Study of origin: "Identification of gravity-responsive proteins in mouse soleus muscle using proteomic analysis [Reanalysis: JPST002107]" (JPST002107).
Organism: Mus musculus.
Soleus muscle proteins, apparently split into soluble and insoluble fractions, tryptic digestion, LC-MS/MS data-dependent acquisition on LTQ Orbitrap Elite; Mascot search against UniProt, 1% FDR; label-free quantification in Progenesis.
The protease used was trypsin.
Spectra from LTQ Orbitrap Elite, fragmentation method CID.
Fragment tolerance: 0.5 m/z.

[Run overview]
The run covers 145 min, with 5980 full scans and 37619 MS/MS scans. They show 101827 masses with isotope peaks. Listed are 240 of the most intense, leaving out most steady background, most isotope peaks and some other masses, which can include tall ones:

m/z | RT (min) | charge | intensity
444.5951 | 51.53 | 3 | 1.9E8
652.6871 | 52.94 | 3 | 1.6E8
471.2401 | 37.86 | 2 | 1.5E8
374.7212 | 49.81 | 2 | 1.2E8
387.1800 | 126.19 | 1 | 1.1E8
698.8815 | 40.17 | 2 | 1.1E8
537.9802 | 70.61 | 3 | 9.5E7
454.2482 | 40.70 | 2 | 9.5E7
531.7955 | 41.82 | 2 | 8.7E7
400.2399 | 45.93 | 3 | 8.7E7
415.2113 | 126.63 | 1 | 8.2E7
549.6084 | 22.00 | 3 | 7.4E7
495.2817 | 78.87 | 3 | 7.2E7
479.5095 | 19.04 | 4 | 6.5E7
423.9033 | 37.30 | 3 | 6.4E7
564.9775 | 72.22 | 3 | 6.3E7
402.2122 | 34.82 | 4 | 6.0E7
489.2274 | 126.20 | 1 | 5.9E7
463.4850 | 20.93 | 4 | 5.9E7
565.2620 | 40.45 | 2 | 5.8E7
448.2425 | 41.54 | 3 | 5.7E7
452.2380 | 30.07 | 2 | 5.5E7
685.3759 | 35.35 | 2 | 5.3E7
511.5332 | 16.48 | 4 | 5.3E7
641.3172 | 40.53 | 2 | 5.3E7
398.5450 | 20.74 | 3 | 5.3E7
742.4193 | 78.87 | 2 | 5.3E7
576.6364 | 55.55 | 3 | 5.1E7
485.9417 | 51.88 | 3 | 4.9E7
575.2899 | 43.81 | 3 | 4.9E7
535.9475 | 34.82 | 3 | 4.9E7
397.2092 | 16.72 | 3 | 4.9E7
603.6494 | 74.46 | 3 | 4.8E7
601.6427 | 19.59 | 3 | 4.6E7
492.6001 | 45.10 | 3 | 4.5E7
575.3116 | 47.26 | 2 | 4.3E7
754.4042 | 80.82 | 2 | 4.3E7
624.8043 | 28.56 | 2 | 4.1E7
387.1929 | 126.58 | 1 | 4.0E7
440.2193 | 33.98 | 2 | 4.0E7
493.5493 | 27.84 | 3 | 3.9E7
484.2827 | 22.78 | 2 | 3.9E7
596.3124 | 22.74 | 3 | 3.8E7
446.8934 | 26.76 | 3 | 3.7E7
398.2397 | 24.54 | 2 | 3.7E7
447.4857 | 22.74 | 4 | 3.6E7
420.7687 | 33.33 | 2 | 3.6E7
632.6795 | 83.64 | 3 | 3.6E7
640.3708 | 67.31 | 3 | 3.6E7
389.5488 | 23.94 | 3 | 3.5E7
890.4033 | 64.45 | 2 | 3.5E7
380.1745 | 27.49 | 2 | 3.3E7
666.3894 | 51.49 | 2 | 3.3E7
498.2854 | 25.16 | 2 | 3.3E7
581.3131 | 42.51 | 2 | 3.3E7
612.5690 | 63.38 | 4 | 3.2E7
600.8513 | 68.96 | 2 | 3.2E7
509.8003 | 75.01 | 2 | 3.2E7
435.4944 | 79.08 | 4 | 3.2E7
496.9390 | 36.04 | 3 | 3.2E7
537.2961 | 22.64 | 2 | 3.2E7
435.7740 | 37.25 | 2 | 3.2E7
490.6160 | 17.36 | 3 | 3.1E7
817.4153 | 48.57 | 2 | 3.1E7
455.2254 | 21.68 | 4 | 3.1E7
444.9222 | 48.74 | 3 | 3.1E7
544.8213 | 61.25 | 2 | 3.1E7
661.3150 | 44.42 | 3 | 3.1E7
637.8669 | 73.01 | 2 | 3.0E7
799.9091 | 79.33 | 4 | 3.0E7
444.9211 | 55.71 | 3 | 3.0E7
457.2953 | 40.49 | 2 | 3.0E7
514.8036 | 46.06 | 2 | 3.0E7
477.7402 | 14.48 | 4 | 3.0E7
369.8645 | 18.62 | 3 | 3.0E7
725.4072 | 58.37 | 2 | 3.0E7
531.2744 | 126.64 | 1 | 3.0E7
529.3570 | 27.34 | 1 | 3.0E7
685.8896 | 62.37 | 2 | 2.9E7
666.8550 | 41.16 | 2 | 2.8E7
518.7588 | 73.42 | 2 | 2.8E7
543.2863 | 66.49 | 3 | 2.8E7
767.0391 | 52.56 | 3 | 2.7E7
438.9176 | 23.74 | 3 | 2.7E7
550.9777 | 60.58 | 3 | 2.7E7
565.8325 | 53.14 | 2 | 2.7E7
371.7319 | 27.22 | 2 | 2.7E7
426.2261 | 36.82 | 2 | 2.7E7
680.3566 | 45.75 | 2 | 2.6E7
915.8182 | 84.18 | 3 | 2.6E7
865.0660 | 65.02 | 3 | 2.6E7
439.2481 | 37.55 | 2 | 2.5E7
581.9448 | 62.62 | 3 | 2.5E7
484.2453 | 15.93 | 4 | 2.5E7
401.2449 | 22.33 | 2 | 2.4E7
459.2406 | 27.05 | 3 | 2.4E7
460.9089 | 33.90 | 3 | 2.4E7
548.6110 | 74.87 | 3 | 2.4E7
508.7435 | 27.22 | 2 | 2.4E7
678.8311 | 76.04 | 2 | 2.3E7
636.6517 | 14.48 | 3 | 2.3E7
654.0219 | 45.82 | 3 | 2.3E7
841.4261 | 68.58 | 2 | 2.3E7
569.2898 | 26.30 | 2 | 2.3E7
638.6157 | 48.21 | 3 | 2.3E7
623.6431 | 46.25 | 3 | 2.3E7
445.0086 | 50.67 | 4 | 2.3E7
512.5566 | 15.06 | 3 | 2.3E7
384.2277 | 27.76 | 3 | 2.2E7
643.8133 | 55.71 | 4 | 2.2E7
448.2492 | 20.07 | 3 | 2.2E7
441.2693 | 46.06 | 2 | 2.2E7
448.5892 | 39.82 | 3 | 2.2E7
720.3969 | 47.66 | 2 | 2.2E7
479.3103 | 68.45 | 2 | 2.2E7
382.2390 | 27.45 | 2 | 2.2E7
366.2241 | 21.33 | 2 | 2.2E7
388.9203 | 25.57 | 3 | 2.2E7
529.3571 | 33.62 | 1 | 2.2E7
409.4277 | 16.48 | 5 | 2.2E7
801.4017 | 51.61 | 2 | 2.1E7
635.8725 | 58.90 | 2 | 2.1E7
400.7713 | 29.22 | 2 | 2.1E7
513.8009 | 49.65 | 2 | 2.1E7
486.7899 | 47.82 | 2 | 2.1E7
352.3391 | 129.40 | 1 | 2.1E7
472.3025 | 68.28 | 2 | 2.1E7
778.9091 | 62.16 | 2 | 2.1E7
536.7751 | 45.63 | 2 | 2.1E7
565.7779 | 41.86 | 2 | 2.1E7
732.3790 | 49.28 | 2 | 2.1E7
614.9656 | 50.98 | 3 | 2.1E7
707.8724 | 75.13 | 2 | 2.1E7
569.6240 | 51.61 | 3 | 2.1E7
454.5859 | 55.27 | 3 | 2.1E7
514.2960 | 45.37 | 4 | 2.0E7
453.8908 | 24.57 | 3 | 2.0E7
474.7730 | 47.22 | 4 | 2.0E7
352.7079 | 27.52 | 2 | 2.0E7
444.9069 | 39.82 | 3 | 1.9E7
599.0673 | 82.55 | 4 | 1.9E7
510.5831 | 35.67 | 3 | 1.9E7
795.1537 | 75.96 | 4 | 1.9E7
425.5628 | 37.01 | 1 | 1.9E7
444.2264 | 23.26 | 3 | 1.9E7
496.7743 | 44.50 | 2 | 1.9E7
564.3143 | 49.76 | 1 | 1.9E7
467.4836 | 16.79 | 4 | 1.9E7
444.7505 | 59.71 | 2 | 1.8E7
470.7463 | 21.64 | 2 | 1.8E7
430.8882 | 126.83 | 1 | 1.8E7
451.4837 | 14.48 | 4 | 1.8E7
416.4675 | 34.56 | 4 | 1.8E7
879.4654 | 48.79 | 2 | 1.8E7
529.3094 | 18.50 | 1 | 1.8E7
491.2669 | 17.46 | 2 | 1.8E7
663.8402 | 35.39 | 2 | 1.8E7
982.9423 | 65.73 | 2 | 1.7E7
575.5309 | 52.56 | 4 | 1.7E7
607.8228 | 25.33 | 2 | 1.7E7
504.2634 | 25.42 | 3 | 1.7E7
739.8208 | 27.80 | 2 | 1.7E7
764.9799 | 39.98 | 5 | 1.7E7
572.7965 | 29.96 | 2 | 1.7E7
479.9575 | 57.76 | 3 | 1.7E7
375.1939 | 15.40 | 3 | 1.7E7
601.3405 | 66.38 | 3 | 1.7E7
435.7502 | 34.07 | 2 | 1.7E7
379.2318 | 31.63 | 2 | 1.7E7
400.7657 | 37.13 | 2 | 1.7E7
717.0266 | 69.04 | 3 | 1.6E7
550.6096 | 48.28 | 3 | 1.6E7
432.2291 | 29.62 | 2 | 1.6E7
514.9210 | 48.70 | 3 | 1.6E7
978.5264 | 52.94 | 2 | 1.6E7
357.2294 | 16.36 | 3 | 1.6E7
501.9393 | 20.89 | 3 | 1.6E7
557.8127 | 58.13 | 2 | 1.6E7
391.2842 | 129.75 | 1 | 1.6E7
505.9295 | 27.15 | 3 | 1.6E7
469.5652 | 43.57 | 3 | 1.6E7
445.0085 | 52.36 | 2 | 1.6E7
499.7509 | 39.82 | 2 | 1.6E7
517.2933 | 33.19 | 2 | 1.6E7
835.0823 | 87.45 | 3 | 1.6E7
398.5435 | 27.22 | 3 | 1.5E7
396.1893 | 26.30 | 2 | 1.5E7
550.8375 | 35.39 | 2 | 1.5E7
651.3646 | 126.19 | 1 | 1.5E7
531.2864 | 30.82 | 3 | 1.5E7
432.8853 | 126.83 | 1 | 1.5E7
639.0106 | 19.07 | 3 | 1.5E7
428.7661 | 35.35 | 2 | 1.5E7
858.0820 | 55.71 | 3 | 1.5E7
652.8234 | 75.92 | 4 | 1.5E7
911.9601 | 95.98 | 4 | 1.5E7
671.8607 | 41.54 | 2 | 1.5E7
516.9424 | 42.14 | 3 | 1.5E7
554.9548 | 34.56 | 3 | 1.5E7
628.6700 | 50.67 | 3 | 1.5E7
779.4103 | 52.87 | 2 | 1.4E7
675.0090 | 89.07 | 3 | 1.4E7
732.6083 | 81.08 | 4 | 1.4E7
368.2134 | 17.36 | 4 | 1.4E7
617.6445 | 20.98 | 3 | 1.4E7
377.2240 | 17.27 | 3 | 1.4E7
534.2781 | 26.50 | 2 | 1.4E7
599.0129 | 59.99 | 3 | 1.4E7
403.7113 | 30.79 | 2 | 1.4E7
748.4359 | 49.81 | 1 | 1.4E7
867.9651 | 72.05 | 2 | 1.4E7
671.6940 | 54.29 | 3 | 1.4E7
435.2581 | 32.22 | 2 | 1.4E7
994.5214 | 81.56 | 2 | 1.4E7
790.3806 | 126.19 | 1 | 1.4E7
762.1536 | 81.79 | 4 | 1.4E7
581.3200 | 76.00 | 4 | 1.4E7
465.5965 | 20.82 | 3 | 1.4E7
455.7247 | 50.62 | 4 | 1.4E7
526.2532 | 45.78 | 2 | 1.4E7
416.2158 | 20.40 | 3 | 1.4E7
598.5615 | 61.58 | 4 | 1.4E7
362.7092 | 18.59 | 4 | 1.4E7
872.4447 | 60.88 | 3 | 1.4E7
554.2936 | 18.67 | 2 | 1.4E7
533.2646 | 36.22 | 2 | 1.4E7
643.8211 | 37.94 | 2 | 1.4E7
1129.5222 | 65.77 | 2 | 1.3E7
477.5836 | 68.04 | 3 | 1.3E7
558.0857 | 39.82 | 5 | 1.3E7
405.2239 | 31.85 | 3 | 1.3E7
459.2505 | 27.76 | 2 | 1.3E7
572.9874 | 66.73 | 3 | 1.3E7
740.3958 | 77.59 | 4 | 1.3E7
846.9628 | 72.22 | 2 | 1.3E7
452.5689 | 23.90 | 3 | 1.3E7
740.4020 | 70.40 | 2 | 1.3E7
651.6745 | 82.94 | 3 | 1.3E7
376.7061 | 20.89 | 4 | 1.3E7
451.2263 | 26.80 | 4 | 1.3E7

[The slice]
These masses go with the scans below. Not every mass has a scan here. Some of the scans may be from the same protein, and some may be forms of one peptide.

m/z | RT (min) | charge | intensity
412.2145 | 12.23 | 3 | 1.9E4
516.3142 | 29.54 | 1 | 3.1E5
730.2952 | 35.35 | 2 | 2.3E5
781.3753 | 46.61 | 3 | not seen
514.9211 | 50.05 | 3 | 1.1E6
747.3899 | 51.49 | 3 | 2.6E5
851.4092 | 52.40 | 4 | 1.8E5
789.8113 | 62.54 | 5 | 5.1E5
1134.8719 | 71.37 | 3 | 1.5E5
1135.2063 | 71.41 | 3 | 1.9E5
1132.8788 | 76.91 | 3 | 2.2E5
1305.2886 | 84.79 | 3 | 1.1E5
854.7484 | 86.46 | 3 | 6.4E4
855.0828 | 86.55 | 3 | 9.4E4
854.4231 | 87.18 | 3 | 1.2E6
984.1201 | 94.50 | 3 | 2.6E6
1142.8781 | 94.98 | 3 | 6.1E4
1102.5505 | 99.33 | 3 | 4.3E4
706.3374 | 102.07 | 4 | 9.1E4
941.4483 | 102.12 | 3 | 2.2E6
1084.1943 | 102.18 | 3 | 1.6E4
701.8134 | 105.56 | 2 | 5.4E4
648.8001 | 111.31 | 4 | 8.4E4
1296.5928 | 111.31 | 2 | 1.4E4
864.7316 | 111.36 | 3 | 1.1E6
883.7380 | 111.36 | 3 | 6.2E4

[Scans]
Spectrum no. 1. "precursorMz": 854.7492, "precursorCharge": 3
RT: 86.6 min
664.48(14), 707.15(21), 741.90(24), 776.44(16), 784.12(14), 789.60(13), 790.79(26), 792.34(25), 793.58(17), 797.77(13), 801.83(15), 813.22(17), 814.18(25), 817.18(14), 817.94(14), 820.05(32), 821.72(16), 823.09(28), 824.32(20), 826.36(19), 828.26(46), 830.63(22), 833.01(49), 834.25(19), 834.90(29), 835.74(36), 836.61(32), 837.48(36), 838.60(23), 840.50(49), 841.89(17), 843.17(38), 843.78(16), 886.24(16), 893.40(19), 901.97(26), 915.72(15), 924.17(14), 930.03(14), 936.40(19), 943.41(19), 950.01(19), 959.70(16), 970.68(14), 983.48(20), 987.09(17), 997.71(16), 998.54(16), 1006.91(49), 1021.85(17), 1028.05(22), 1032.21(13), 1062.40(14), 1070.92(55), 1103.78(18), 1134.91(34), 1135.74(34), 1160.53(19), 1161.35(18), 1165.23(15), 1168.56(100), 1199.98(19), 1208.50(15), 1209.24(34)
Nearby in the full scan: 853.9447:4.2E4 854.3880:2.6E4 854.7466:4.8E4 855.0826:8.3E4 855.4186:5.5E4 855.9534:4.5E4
Top hit: RIEGGSSNVFSMFEQTQIQEFK
Confidence: probable
Other possibilities: -
Source protein: Myosin regulatory light chain 2, ventricular/cardiac muscle isoform (Myl2, P51667)
Fragment assignments:
y(5)	664.48
b(13) 2+	707.15
y(6)	792.34
b(15) 2+	835.74
b(16) 2+	886.24
y(7)	893.40
b(17) 2+	950.01
b(18) 2+	1006.91
b(19) 2+	1070.92
b(20) 2+	1134.91
b(21) 2+	1208.50

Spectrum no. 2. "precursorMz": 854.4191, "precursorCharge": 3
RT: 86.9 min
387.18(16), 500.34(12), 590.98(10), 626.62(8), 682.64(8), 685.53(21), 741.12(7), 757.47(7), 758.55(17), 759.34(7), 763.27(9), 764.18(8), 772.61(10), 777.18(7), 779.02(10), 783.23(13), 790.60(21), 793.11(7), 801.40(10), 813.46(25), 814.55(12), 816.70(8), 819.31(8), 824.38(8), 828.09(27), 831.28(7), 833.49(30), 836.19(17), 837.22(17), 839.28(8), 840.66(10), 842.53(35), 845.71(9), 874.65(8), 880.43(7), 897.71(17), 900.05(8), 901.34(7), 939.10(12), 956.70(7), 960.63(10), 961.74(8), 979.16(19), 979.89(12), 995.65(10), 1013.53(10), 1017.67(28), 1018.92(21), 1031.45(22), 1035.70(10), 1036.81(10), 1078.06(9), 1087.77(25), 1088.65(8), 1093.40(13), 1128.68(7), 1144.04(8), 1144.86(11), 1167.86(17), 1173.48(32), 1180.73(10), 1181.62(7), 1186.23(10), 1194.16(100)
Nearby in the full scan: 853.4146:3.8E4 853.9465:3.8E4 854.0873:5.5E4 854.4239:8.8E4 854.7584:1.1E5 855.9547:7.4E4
Top hit: TNC(cam)DLYEK(cm)LGEYGFQNAILVR
Confidence: likely
Other possibilities: -
Source protein: Albumin (Alb, P07724), if the peptide is right
Fragment assignments:
y(3)	387.18
y(4)	500.34
y(10) 2+	590.98
b(10) 2+	626.62
y(6)	685.53
b(13) 2+	801.40
y(7)	813.46
y(7) isotope	814.55
y(14) 2+	833.49
b(15) 2+	939.10
y(8)	960.63
y(8) isotope	961.74
y(16) 2+	979.89
y(9)	1017.67
b(17) 2+	1031.45
y(18) 2+	1093.40
b(19) 2+	1144.86
y(19) 2+	1173.48
y(10)	1180.73
y(10) isotope	1181.62
b(20) 2+	1194.16

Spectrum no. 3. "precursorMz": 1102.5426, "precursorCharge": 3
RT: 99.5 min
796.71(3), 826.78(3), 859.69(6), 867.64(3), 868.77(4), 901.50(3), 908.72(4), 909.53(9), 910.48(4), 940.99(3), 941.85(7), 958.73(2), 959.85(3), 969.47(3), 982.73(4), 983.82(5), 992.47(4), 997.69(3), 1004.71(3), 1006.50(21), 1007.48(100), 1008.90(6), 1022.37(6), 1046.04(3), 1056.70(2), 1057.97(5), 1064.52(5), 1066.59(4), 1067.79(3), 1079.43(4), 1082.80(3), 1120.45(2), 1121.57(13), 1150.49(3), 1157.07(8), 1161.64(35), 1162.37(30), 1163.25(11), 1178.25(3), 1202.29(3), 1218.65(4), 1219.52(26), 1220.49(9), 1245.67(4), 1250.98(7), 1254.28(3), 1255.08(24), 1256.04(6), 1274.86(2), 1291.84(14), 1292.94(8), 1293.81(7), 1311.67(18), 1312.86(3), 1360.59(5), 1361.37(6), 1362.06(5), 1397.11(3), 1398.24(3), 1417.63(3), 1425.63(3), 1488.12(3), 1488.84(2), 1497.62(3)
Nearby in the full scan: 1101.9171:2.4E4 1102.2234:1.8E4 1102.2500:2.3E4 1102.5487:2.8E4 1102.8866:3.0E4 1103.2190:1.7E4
Top hit: LFSYMYSTAPTPQ(deam)PGTGGTPLAGFGYGLPISR
Confidence: possible
Other possibilities: -
Source protein: [Pyruvate dehydrogenase (acetyl-transferring)] kinase isozyme 2, mitochondrial (Pdk2, Q9JK42), if the peptide is right
Fragment assignments:
y(19) 2+	909.53
b(9)	1064.52
y(10)	1066.59
y(10) isotope	1067.79
y(23) 2+	1121.57
b(10)	1161.64

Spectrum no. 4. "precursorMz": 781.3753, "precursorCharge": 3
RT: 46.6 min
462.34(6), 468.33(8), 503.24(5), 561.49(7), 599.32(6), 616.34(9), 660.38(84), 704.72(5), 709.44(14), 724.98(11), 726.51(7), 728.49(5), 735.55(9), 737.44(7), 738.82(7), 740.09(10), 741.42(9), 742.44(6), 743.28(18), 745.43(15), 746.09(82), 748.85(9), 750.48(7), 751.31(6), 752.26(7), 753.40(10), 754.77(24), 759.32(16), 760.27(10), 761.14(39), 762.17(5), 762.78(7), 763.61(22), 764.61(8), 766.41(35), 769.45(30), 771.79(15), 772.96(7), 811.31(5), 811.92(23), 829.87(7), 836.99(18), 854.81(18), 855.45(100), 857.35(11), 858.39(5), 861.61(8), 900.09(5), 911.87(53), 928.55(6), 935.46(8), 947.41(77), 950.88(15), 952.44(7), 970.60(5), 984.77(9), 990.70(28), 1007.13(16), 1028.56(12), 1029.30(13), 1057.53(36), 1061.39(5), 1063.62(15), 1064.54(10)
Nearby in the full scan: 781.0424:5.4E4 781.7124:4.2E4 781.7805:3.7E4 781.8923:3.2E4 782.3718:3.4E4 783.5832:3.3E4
Top hit: no reliable match

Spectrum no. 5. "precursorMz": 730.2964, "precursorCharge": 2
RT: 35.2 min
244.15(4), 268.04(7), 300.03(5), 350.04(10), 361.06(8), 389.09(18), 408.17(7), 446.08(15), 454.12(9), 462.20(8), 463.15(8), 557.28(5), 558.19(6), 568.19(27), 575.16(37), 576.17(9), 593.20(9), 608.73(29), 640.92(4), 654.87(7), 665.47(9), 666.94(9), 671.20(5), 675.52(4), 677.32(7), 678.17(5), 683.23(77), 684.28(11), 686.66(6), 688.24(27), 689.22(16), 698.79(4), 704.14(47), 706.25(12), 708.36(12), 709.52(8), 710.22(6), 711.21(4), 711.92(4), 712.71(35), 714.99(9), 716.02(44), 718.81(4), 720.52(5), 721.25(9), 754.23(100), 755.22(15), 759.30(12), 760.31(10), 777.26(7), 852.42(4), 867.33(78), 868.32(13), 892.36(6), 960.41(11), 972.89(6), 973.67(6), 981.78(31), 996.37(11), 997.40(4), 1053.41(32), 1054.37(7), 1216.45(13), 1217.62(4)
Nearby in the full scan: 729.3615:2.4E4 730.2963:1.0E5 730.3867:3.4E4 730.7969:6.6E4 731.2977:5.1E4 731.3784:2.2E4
Top hit: ENYGELADC(cam)C(cam)TK
Confidence: confident
Other possibilities: -
Source protein: Albumin (Alb, P07724)
Fragment assignments:
b(2)	244.15
b(3)-H2O	389.09
y(3)	408.17
b(4)-H2O	446.08
y(4)	568.19
b(5)-H2O	575.16
b(5)	593.20
y(10) 2+	608.73
y(5)	683.23
y(5) isotope	684.28
b(6)-H2O	688.24
b(6)	706.25
parent-H2O 2+	721.25
y(6)	754.23
y(6) isotope	755.22
b(7)-H2O	759.30
b(7)	777.26
y(7)	867.33
y(7) isotope	868.32
b(8)	892.36
y(8)	996.37
y(8) isotope	997.40
y(9)	1053.41
y(9) isotope	1054.37
y(10)	1216.45
y(10) isotope	1217.62

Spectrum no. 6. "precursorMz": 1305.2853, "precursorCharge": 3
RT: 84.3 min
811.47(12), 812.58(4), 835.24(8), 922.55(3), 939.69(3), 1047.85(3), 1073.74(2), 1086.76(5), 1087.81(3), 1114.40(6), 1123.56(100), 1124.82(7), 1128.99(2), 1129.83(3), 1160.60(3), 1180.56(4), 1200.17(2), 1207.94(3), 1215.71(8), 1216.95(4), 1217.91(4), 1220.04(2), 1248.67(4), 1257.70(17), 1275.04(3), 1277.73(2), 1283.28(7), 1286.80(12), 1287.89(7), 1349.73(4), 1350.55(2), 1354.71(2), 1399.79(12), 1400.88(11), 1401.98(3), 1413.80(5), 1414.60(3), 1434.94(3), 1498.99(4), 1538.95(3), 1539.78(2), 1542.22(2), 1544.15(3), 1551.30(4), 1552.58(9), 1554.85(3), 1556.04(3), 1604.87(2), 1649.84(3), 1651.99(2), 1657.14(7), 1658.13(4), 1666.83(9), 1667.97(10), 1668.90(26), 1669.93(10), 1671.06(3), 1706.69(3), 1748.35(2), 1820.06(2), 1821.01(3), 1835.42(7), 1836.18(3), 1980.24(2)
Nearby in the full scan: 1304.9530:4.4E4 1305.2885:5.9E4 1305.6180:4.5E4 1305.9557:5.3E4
Top hit: KYEATLEKC(cam)C(cam)AEANPPAC(cam)YGTVLAEFQPLVEEPK selected as M+1
Confidence: likely
Other possibilities: KYEATLEKC(cam)C(cam)AEAN(deam)PPAC(cam)YGTVLAEFQPLVEEPK - unlikely
Source protein: Albumin (Alb, P07724), if the peptide is right
Fragment assignments (best match):
y(7)	811.47
y(7) isotope	812.58
b(14) 2+	835.24
y(8)-NH3	922.55
y(8)	939.69
y(9)	1086.76
y(9) isotope	1087.81
b(19) 2+	1128.99
y(10)	1215.71
b(22) 2+	1257.70
y(11)	1286.80
y(11) isotope	1287.89
b(24) 2+	1349.73
b(11)	1354.71
y(12)	1399.79
y(12) isotope	1400.88
y(13)	1498.99
b(13)	1554.85
b(13) isotope	1556.04
b(14)	1668.90
b(14) isotope	1669.93
y(16)	1820.06
y(16) isotope	1821.01
b(32) 2+	1835.42
y(17)	1980.24

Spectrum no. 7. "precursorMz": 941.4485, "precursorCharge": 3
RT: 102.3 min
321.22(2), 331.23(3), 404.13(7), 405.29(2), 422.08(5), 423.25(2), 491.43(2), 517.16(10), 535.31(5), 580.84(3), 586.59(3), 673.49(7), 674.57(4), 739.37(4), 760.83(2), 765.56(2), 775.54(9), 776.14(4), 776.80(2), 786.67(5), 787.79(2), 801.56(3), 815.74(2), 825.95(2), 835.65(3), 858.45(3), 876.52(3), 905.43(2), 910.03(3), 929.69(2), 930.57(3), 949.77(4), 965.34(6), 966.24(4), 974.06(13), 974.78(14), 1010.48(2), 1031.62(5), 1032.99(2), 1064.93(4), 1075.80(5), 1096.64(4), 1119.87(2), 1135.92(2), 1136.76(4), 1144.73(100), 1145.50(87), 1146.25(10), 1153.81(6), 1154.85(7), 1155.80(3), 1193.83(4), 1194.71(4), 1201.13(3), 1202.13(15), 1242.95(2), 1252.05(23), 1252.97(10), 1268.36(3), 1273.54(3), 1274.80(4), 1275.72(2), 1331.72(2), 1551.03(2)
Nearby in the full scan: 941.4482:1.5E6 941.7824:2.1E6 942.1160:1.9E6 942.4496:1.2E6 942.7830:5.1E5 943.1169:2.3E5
Top hit: C(cam)C(cam)TLPEDQRLPC(cam)VEDYLSAILNR
Confidence: confident
Other possibilities: -
Source protein: Albumin (Alb, P07724)
Fragment assignments:
b(2)	321.22
b(3)	422.08
b(3) isotope	423.25
b(4)-H2O	517.16
b(4)	535.31
y(5)	586.59
y(6)	673.49
y(6) isotope	674.57
y(13) 2+	775.54
y(7)	786.67
y(7) isotope	787.79
b(13) 2+	815.74
b(7)-H2O	858.45
b(7)	876.52
y(8)	949.77
y(16) 2+	974.06
y(17) 2+	1031.62
y(9)	1064.93
b(17) 2+	1075.80
y(19) 2+	1144.73
b(19) 2+	1154.85
y(10)	1193.83
y(10) isotope	1194.71
b(20)-H2O 2+	1202.13
y(21) 2+	1252.05
b(10)	1273.54
y(11)-H2O	1274.80
y(11)-H2O isotope	1275.72

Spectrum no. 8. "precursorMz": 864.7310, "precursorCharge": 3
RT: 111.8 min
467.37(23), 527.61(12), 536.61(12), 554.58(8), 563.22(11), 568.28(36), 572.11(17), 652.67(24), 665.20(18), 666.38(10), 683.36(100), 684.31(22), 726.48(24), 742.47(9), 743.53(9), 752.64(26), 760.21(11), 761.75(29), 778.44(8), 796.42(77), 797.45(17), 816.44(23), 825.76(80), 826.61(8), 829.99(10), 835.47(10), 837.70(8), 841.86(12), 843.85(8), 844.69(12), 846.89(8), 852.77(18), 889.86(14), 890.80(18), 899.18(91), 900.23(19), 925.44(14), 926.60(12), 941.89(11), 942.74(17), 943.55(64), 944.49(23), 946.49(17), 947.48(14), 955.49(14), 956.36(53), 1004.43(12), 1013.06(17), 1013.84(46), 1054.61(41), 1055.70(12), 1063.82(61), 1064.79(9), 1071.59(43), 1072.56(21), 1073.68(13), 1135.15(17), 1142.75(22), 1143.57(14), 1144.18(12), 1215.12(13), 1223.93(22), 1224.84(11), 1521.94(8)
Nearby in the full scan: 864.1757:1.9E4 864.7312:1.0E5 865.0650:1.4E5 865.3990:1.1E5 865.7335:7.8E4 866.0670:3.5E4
Top hit: ATAEQLKTVMDDFAQFLDTC(cam)C(cam)K
Confidence: confident
Other possibilities: -
Source protein: Albumin (Alb, P07724)
Fragment assignments:
y(3)	467.37
y(4)	568.28
y(9) 2+	572.11
b(12) 2+	652.67
y(5)	683.36
y(5) isotope	684.31
b(7)	742.47
b(14)-H2O 2+	752.64
b(14) 2+	761.75
y(6)-H2O	778.44
y(6)	796.42
y(6) isotope	797.45
b(15) 2+ or y(13) 2+	825.76
b(16) 2+	899.18
b(9)	942.74
y(7)	943.55
y(7) isotope	944.49
b(17) 2+	955.49
b(18) 2+	1013.06
b(19)-H2O 2+ or y(8)-NH3	1054.61
b(19) 2+	1063.82
y(8)	1071.59
y(8) isotope	1072.56
y(9)	1142.75
b(21) 2+	1223.93
b(14)	1521.94

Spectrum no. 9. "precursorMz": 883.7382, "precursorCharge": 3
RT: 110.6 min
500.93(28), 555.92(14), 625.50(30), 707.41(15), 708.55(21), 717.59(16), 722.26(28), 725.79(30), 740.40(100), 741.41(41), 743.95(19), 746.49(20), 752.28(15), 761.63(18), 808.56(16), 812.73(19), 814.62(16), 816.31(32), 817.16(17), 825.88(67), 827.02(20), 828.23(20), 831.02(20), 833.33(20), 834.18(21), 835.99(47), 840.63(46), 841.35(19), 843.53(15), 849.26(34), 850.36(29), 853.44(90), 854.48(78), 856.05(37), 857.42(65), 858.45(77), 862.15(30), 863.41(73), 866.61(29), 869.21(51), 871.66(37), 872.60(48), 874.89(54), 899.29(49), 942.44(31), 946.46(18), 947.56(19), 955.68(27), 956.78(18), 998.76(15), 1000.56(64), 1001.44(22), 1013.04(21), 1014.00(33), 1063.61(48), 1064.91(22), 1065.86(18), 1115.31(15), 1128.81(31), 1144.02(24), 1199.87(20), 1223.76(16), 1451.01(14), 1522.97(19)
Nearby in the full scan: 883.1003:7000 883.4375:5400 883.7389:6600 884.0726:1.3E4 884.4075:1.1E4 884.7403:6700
Top hit: not identified

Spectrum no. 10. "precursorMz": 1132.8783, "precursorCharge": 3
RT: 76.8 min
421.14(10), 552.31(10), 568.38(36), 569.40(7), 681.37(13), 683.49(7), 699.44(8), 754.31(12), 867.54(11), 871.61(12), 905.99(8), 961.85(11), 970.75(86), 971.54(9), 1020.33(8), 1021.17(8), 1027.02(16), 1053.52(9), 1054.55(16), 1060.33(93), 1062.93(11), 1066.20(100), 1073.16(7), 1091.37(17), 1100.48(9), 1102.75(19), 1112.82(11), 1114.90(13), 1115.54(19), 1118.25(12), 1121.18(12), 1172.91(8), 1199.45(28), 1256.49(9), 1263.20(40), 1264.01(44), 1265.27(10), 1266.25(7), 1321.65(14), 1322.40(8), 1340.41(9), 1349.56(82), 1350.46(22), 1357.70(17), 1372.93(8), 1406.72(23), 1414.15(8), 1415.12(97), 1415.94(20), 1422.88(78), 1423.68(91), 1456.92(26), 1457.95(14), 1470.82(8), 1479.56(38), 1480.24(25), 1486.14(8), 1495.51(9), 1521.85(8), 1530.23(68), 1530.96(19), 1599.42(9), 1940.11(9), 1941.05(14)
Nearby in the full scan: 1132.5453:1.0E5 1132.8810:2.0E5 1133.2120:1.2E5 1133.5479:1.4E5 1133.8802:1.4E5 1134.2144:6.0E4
Against scan 5, this peptide measures about 1937.03 Da heavier. The peaks in common include that scan's y(4), y(6), y(7) and y(9).
Top hit: SLHTLFGDKLC(cam)AIPNLREN(deam)YGELADC(cam)C(cam)TK
Confidence: possible
Other possibilities: SLHTLFGDKLC(cam)AIPN(deam)LRENYGELADC(cam)C(cam)TK - unlikely
Source protein: Albumin (Alb, P07724)
Fragment assignments (best match):
b(4)-H2O	421.14
b(5)	552.31
y(4)	568.38
y(4) isotope	569.40
b(6)-H2O	681.37
b(6)	699.44
y(6)	754.31
y(7)	867.54
b(8)	871.61
y(16) 2+	970.75
y(9)	1053.52
y(18) 2+	1062.93
y(27) 3+	1066.20
b(19) 2+	1091.37
b(10)	1112.82
b(20) 2+	1172.91
y(20) 2+ or y(10)-NH3	1199.45
y(21) 2+	1264.01
y(23) 2+	1349.56
b(24) 2+	1357.70
y(24)-H2O 2+	1414.15
b(25) 2+	1415.12
y(24) 2+	1422.88
b(13)	1456.92
b(13) isotope	1457.95
y(25)-H2O 2+	1470.82
y(25) 2+	1479.56
b(26)-H2O 2+	1486.14
b(26) 2+	1495.51
y(26) 2+	1530.23
y(16)	1941.05

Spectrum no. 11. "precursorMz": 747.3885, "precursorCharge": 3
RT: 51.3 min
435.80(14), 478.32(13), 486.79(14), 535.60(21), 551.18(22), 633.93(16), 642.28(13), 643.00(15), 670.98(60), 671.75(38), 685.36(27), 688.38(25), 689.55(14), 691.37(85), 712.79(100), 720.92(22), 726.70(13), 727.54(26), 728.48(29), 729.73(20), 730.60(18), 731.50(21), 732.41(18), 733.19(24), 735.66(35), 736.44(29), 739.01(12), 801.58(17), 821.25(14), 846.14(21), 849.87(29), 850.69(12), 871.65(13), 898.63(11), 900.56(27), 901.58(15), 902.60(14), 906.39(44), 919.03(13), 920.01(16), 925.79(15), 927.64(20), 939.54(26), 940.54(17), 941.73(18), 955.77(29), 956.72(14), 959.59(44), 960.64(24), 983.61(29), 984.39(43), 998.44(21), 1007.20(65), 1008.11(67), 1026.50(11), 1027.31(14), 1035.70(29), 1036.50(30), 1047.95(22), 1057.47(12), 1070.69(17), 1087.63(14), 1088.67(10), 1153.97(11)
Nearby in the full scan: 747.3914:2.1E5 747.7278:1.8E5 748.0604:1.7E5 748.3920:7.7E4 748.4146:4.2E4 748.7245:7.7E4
Top hit: AVC(cam)VLK(cam)GDGPVQGTIHFEQK
Confidence: possible
Other possibilities: (cam)-AVC(cam)VLKGDGPVQGTIHFEQK - unlikely; AVC(cam)VLKGD(cam)GPVQGTIHFEQK - unlikely
Source protein: Superoxide dismutase [Cu-Zn] (Sod1, P08228), if the peptide is right
Fragment assignments (best match):
y(4)	551.18
y(12) 2+	670.98
y(5)	688.38
y(5) isotope	689.55
b(6) or y(13) 2+	728.48
y(6)	801.58
b(8)	900.56
b(8) isotope	901.58
y(16) 2+	906.39
b(17) 2+	919.03
b(9)-H2O	939.54
b(9)-H2O isotope	940.54
y(17) 2+	955.77
y(8)	959.59
y(8) isotope	960.64
b(18) 2+	983.61
y(18) 2+	1035.70
y(9)	1087.63
y(9) isotope	1088.67

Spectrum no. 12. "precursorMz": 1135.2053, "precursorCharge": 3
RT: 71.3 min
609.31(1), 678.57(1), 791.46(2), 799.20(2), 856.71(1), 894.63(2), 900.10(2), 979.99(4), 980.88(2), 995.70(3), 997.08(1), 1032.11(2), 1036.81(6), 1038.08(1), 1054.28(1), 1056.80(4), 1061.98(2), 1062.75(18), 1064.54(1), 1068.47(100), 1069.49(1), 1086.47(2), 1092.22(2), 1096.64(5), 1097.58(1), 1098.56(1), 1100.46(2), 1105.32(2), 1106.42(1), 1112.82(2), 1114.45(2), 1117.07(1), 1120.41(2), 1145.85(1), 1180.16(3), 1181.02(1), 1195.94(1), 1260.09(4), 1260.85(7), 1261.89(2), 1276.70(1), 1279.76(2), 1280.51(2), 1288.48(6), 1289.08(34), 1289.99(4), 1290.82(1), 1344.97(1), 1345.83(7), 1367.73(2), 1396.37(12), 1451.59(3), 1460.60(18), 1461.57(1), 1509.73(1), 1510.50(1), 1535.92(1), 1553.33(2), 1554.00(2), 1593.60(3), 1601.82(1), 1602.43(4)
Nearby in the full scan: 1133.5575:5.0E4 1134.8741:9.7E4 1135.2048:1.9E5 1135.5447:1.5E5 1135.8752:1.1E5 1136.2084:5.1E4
Top hit: SLPSVETLGC(cam)TSVIC(cam)SDKTGTLTTNQMSVC(cam)R selected as M+1
Confidence: probable
Other possibilities: -
Source protein: Sarcoplasmic/endoplasmic reticulum calcium ATPase 2 (Atp2a2, O55143) (or a close relative)
Fragment assignments:
y(14) 2+	799.20
y(17) 2+	979.99
y(8)	995.70
y(18) 2+	1036.81
y(29) 3+	1068.47
y(9)	1096.64
y(9) isotope	1097.58
y(21) 2+	1180.16
y(22) 2+	1260.09
y(23)-H2O 2+	1279.76
y(12)	1367.73
y(26) 2+	1460.60

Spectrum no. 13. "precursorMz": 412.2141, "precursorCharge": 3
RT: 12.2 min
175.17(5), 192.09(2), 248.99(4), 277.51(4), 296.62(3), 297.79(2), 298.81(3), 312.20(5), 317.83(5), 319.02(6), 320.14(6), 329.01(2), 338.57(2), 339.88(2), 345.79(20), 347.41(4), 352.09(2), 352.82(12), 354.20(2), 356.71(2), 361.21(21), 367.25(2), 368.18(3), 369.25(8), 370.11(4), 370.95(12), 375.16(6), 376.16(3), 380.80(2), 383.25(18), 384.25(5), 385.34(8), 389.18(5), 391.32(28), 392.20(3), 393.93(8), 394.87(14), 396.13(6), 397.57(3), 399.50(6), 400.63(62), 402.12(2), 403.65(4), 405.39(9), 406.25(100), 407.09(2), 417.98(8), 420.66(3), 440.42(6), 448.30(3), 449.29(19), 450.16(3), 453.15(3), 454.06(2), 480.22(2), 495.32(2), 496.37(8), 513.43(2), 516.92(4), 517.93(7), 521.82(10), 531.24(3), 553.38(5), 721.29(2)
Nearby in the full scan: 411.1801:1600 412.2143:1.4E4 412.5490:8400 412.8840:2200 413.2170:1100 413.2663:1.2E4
Top hit: EAHK(cam)SEIAHR
Confidence: possible
Other possibilities: EAHKSE(cam)IAHR - unlikely
Source protein: Albumin (Alb, P07724), if the peptide is right
Fragment assignments (best match):
y(1)	175.17
y(2)	312.20
y(8) 3+	345.79
b(6)-H2O 2+	361.21
y(9) 3+	369.25
y(3)	383.25
y(3) isotope	384.25
parent-H2O 3+	406.25
y(7) 2+	449.29
y(4)	496.37
b(9)-H2O 2+	521.82

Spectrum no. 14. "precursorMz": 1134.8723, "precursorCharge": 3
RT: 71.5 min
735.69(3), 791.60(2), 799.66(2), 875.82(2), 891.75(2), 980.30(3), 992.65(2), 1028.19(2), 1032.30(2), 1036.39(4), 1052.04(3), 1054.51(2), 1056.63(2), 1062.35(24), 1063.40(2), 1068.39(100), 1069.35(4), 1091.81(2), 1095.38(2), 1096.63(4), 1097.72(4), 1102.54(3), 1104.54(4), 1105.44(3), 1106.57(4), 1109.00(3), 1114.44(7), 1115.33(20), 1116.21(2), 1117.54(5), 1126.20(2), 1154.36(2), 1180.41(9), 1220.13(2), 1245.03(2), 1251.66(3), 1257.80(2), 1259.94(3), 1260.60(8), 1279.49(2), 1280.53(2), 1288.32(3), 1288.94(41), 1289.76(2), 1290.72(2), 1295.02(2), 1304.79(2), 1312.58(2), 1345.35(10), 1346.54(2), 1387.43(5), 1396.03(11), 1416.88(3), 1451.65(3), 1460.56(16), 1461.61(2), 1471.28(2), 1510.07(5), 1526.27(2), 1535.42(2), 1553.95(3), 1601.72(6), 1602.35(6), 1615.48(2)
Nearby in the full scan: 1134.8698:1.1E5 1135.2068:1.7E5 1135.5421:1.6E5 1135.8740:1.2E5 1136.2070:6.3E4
Top hit: SLPSVETLGC(cam)TSVIC(cam)SDKTGTLTTNQMSVC(cam)R
Confidence: probable
Other possibilities: -
Source protein: Sarcoplasmic/endoplasmic reticulum calcium ATPase 2 (Atp2a2, O55143) (or a close relative)
Fragment assignments:
y(18) 2+	1036.39
y(29)-H2O 3+	1062.35
y(29) 3+	1068.39
y(9)	1096.63
b(21) 2+	1097.72
b(22) 2+	1154.36
y(21) 2+	1180.41
y(23) 2+	1288.94
y(24) 2+	1345.35
y(25) 2+	1396.03
y(26) 2+	1460.56
y(29) 2+	1601.72

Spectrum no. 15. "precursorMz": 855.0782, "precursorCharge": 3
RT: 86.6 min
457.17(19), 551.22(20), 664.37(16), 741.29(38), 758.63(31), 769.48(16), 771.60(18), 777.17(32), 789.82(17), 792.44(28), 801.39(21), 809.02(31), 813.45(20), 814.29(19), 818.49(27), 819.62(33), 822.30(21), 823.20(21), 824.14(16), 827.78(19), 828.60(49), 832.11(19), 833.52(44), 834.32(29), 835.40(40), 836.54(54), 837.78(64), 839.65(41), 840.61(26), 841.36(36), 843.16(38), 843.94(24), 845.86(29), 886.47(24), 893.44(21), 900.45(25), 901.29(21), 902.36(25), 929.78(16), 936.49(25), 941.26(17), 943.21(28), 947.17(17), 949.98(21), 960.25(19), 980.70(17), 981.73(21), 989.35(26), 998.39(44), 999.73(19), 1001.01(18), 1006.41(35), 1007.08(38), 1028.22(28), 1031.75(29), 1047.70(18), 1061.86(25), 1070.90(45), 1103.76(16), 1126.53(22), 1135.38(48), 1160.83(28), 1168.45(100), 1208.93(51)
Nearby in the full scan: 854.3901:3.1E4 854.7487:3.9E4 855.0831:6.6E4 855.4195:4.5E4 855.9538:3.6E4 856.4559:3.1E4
Against scan 1, the neutral mass is about 0.99 Da heavier. The peaks in common include that scan's b(16) 2+, b(18) 2+, b(19) 2+, b(20) 2+, b(21) 2+, y(5), y(6) and y(7).
Top hit: RIEGGSSNVFSMFEQ(deam)TQIQEFK
Confidence: probable
Other possibilities: RIEGGSSNVFSMFEQTQIQEFK selected as M+1 - unlikely
Source protein: Myosin regulatory light chain 2, ventricular/cardiac muscle isoform (Myl2, P51667)
Fragment assignments (best match):
y(4)	551.22
y(5)	664.37
y(12) 2+	758.63
b(14) 2+	771.60
y(6)	792.44
b(8)	801.39
b(16) 2+	886.47
y(7)	893.44
b(9)	900.45
b(18) 2+	1007.08
b(10)	1047.70
b(19) 2+	1070.90
b(20) 2+	1135.38
b(21) 2+	1208.93

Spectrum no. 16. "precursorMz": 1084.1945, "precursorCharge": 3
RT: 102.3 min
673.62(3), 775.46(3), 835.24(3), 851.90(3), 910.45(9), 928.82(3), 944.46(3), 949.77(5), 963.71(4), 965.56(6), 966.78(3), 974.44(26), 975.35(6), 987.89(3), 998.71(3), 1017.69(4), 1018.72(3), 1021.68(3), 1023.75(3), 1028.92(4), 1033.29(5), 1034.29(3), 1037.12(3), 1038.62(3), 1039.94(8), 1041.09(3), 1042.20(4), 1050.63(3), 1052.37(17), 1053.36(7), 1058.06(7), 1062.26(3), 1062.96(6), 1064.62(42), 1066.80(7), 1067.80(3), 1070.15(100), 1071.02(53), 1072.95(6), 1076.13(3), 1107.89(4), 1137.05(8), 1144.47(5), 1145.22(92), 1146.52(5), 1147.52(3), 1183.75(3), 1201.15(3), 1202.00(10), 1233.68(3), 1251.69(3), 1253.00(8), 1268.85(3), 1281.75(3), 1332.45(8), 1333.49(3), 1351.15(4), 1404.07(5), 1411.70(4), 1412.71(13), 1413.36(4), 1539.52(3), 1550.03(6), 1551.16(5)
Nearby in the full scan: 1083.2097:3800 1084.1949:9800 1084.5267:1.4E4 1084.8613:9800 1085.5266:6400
Top hit: (carb)-VGTKC(cam)C(cam)TLPEDQRLPC(cam)VEDYLSAILNR
Confidence: unlikely
Other possibilities: VGTK(carb)C(cam)C(cam)TLPEDQRLPC(cam)VEDYLSAILNR - unlikely
Source protein: Albumin (Alb, P07724), if the peptide is right
Fragment assignments (best match):
y(6)	673.62
y(15) 2+	910.45
y(8)	949.77
b(8)	963.71
y(16) 2+	974.44
y(9)	1064.62
y(13)	1550.03
y(13) isotope	1551.16

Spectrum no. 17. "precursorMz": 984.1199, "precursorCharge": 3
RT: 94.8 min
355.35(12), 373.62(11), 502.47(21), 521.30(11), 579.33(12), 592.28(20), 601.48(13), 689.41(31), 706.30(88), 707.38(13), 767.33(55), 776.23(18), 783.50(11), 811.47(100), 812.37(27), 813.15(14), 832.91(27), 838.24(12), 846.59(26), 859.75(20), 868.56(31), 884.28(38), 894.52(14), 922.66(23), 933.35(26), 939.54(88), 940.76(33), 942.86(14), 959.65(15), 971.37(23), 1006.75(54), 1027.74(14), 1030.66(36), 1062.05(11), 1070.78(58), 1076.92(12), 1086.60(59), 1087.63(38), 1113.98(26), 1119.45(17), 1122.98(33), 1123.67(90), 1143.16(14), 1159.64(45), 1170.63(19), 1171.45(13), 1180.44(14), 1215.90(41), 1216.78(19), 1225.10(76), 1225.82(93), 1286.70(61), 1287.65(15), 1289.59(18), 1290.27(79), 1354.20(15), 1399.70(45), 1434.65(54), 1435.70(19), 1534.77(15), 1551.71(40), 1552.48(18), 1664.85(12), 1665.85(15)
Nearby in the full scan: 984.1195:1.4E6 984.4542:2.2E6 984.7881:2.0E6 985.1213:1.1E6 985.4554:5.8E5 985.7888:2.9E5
Top hit: C(cam)C(cam)AEANPPAC(cam)YGTVLAEFQPLVEEPK
Confidence: confident
Other possibilities: -
Source protein: Albumin (Alb, P07724)
Fragment assignments:
b(4)	521.30
b(5)	592.28
y(5)	601.48
b(6)	706.30
b(6) isotope	707.38
b(14)-H2O 2+	767.33
b(14) 2+	776.23
y(7)	811.47
y(7) isotope	812.37
b(15) 2+	832.91
b(16) 2+	868.56
b(17) 2+	933.35
y(8)	939.54
b(9)	971.37
b(18) 2+	1006.75
b(19) 2+	1070.78
y(9)	1086.60
y(9) isotope	1087.63
b(20) 2+	1119.45
y(20) 2+	1122.98
y(21) 2+	1180.44
y(22) 2+	1215.90
b(22) 2+	1225.10
y(11)	1286.70
y(11) isotope	1287.65
b(23) 2+	1289.59
b(24) 2+	1354.20
y(12)	1399.70
b(14)	1551.71
b(15)	1664.85
b(15) isotope	1665.85

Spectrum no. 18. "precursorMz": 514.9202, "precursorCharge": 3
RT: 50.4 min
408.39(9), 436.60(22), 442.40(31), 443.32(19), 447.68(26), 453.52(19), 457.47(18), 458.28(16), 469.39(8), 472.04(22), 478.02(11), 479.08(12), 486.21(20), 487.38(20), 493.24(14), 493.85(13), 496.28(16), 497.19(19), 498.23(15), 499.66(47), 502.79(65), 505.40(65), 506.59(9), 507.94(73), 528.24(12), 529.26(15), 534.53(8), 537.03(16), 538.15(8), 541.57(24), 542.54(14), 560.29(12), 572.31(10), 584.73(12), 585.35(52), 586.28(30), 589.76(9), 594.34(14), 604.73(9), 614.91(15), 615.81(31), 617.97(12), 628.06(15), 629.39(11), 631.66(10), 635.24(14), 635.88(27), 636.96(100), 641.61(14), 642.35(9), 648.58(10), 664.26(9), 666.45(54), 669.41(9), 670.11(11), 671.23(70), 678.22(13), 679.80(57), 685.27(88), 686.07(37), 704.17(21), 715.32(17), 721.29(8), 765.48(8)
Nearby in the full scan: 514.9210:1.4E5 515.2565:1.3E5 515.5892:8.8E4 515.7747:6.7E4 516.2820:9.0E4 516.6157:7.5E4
Top hit: (ac)-MFFATTMTQPGLR
Confidence: possible
Other possibilities: C(cam)LFGKDGVYQEAR - unlikely
Source protein: Histocompatibility 2, M region locus 5 (H2-M5, H3BK58), if the peptide is right
Fragment assignments (best match):
y(4)	442.40
y(9) 2+	502.79
y(6)	671.23
y(12) 2+ or b(12) 2+	685.27

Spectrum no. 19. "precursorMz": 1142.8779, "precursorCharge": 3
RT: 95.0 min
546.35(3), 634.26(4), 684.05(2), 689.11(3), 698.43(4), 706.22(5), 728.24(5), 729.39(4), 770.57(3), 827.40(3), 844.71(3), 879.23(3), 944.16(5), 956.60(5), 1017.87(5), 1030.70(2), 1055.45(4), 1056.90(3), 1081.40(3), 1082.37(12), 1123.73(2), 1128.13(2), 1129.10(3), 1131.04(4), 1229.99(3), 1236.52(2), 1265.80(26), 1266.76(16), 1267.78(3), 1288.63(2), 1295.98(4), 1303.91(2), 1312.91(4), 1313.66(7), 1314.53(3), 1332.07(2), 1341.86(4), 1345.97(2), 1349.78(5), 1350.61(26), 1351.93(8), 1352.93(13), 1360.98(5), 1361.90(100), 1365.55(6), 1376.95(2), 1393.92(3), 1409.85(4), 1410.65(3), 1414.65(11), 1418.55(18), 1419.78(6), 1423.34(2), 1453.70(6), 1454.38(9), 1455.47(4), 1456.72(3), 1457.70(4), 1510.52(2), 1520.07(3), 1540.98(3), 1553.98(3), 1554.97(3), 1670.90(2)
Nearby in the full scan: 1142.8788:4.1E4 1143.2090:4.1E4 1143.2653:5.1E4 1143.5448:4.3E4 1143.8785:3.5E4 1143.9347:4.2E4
Top hit: unknown

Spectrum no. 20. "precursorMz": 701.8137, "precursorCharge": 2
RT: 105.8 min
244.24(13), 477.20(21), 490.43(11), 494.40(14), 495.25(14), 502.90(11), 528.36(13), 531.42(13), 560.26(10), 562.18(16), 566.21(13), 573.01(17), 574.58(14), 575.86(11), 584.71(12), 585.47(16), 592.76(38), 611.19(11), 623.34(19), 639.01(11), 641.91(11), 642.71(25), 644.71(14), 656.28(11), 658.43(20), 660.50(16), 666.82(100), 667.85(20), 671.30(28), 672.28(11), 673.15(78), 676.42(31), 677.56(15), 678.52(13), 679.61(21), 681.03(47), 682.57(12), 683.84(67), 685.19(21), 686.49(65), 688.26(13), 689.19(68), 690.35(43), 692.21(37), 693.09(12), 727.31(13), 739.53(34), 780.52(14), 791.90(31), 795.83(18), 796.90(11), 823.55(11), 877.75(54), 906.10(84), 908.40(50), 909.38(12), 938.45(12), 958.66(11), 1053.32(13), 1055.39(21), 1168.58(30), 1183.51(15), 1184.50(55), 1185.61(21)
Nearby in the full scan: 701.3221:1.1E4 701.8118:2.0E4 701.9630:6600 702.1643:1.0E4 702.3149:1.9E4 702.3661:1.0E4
Top hit: TVMDDFAQFLDT
Confidence: probable
Other possibilities: -
Source protein: Albumin (Alb, P07724)
Fragment assignments:
y(4)-H2O	477.20
y(4)	495.25
b(5)	562.18
y(5)	623.34
b(7)	780.52
b(8)	908.40
b(8) isotope	909.38
y(8)-H2O	938.45
b(9)	1055.39
b(10)	1168.58

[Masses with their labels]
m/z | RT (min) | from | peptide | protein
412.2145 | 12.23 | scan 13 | EAHK(cam)SEIAHR (uncertain) | Alb, if the peptide is right
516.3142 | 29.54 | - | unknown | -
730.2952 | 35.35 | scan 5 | ENYGELADC(cam)C(cam)TK | Alb
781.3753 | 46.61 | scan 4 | unknown | -
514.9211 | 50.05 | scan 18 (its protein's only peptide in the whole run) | (ac)-MFFATTMTQPGLR (uncertain) | H2-M5, if the peptide is right (rests on one peptide)
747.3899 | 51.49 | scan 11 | AVC(cam)VLK(cam)GDGPVQGTIHFEQK (only a guess) | Sod1, if the peptide is right
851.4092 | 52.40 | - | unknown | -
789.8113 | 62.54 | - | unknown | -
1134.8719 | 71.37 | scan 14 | SLPSVETLGC(cam)TSVIC(cam)SDKTGTLTTNQMSVC(cam)R | Atp2a2 (or a close relative)
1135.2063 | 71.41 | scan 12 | SLPSVETLGC(cam)TSVIC(cam)SDKTGTLTTNQMSVC(cam)R selected as M+1 | Atp2a2 (or a close relative)
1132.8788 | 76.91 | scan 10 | SLHTLFGDKLC(cam)AIPNLREN(deam)YGELADC(cam)C(cam)TK (site uncertain) | Alb
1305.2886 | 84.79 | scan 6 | KYEATLEKC(cam)C(cam)AEANPPAC(cam)YGTVLAEFQPLVEEPK selected as M+1 (uncertain) | Alb, if the peptide is right
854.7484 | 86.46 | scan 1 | RIEGGSSNVFSMFEQTQIQEFK | Myl2
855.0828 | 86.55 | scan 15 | RIEGGSSNVFSMFEQ(deam)TQIQEFK | Myl2
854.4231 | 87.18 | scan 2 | TNC(cam)DLYEK(cm)LGEYGFQNAILVR (uncertain) | Alb, if the peptide is right
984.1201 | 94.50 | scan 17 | C(cam)C(cam)AEANPPAC(cam)YGTVLAEFQPLVEEPK | Alb
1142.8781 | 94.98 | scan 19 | unknown | -
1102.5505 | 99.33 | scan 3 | LFSYMYSTAPTPQ(deam)PGTGGTPLAGFGYGLPISR (uncertain) | Pdk2, if the peptide is right
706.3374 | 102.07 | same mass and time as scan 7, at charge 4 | C(cam)C(cam)TLPEDQRLPC(cam)VEDYLSAILNR | Alb
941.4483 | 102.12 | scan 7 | C(cam)C(cam)TLPEDQRLPC(cam)VEDYLSAILNR | Alb
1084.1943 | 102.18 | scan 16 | (carb)-VGTKC(cam)C(cam)TLPEDQRLPC(cam)VEDYLSAILNR (only a guess) | Alb, if the peptide is right
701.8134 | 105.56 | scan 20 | TVMDDFAQFLDT | Alb
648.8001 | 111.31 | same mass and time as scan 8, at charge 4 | ATAEQLKTVMDDFAQFLDTC(cam)C(cam)K | Alb
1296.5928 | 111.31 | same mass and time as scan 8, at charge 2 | ATAEQLKTVMDDFAQFLDTC(cam)C(cam)K | Alb
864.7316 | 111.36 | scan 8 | ATAEQLKTVMDDFAQFLDTC(cam)C(cam)K | Alb
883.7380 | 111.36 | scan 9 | unknown | -

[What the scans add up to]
- Scans 5, 7, 8, 10, 17 and 20: 6 peptides of Albumin (Alb, P07724). These scans cover residues 89-117, 384-409, 461-483 and 563-584 of its 608 residues. Scans 2, 6, 13 and 16 may belong here too.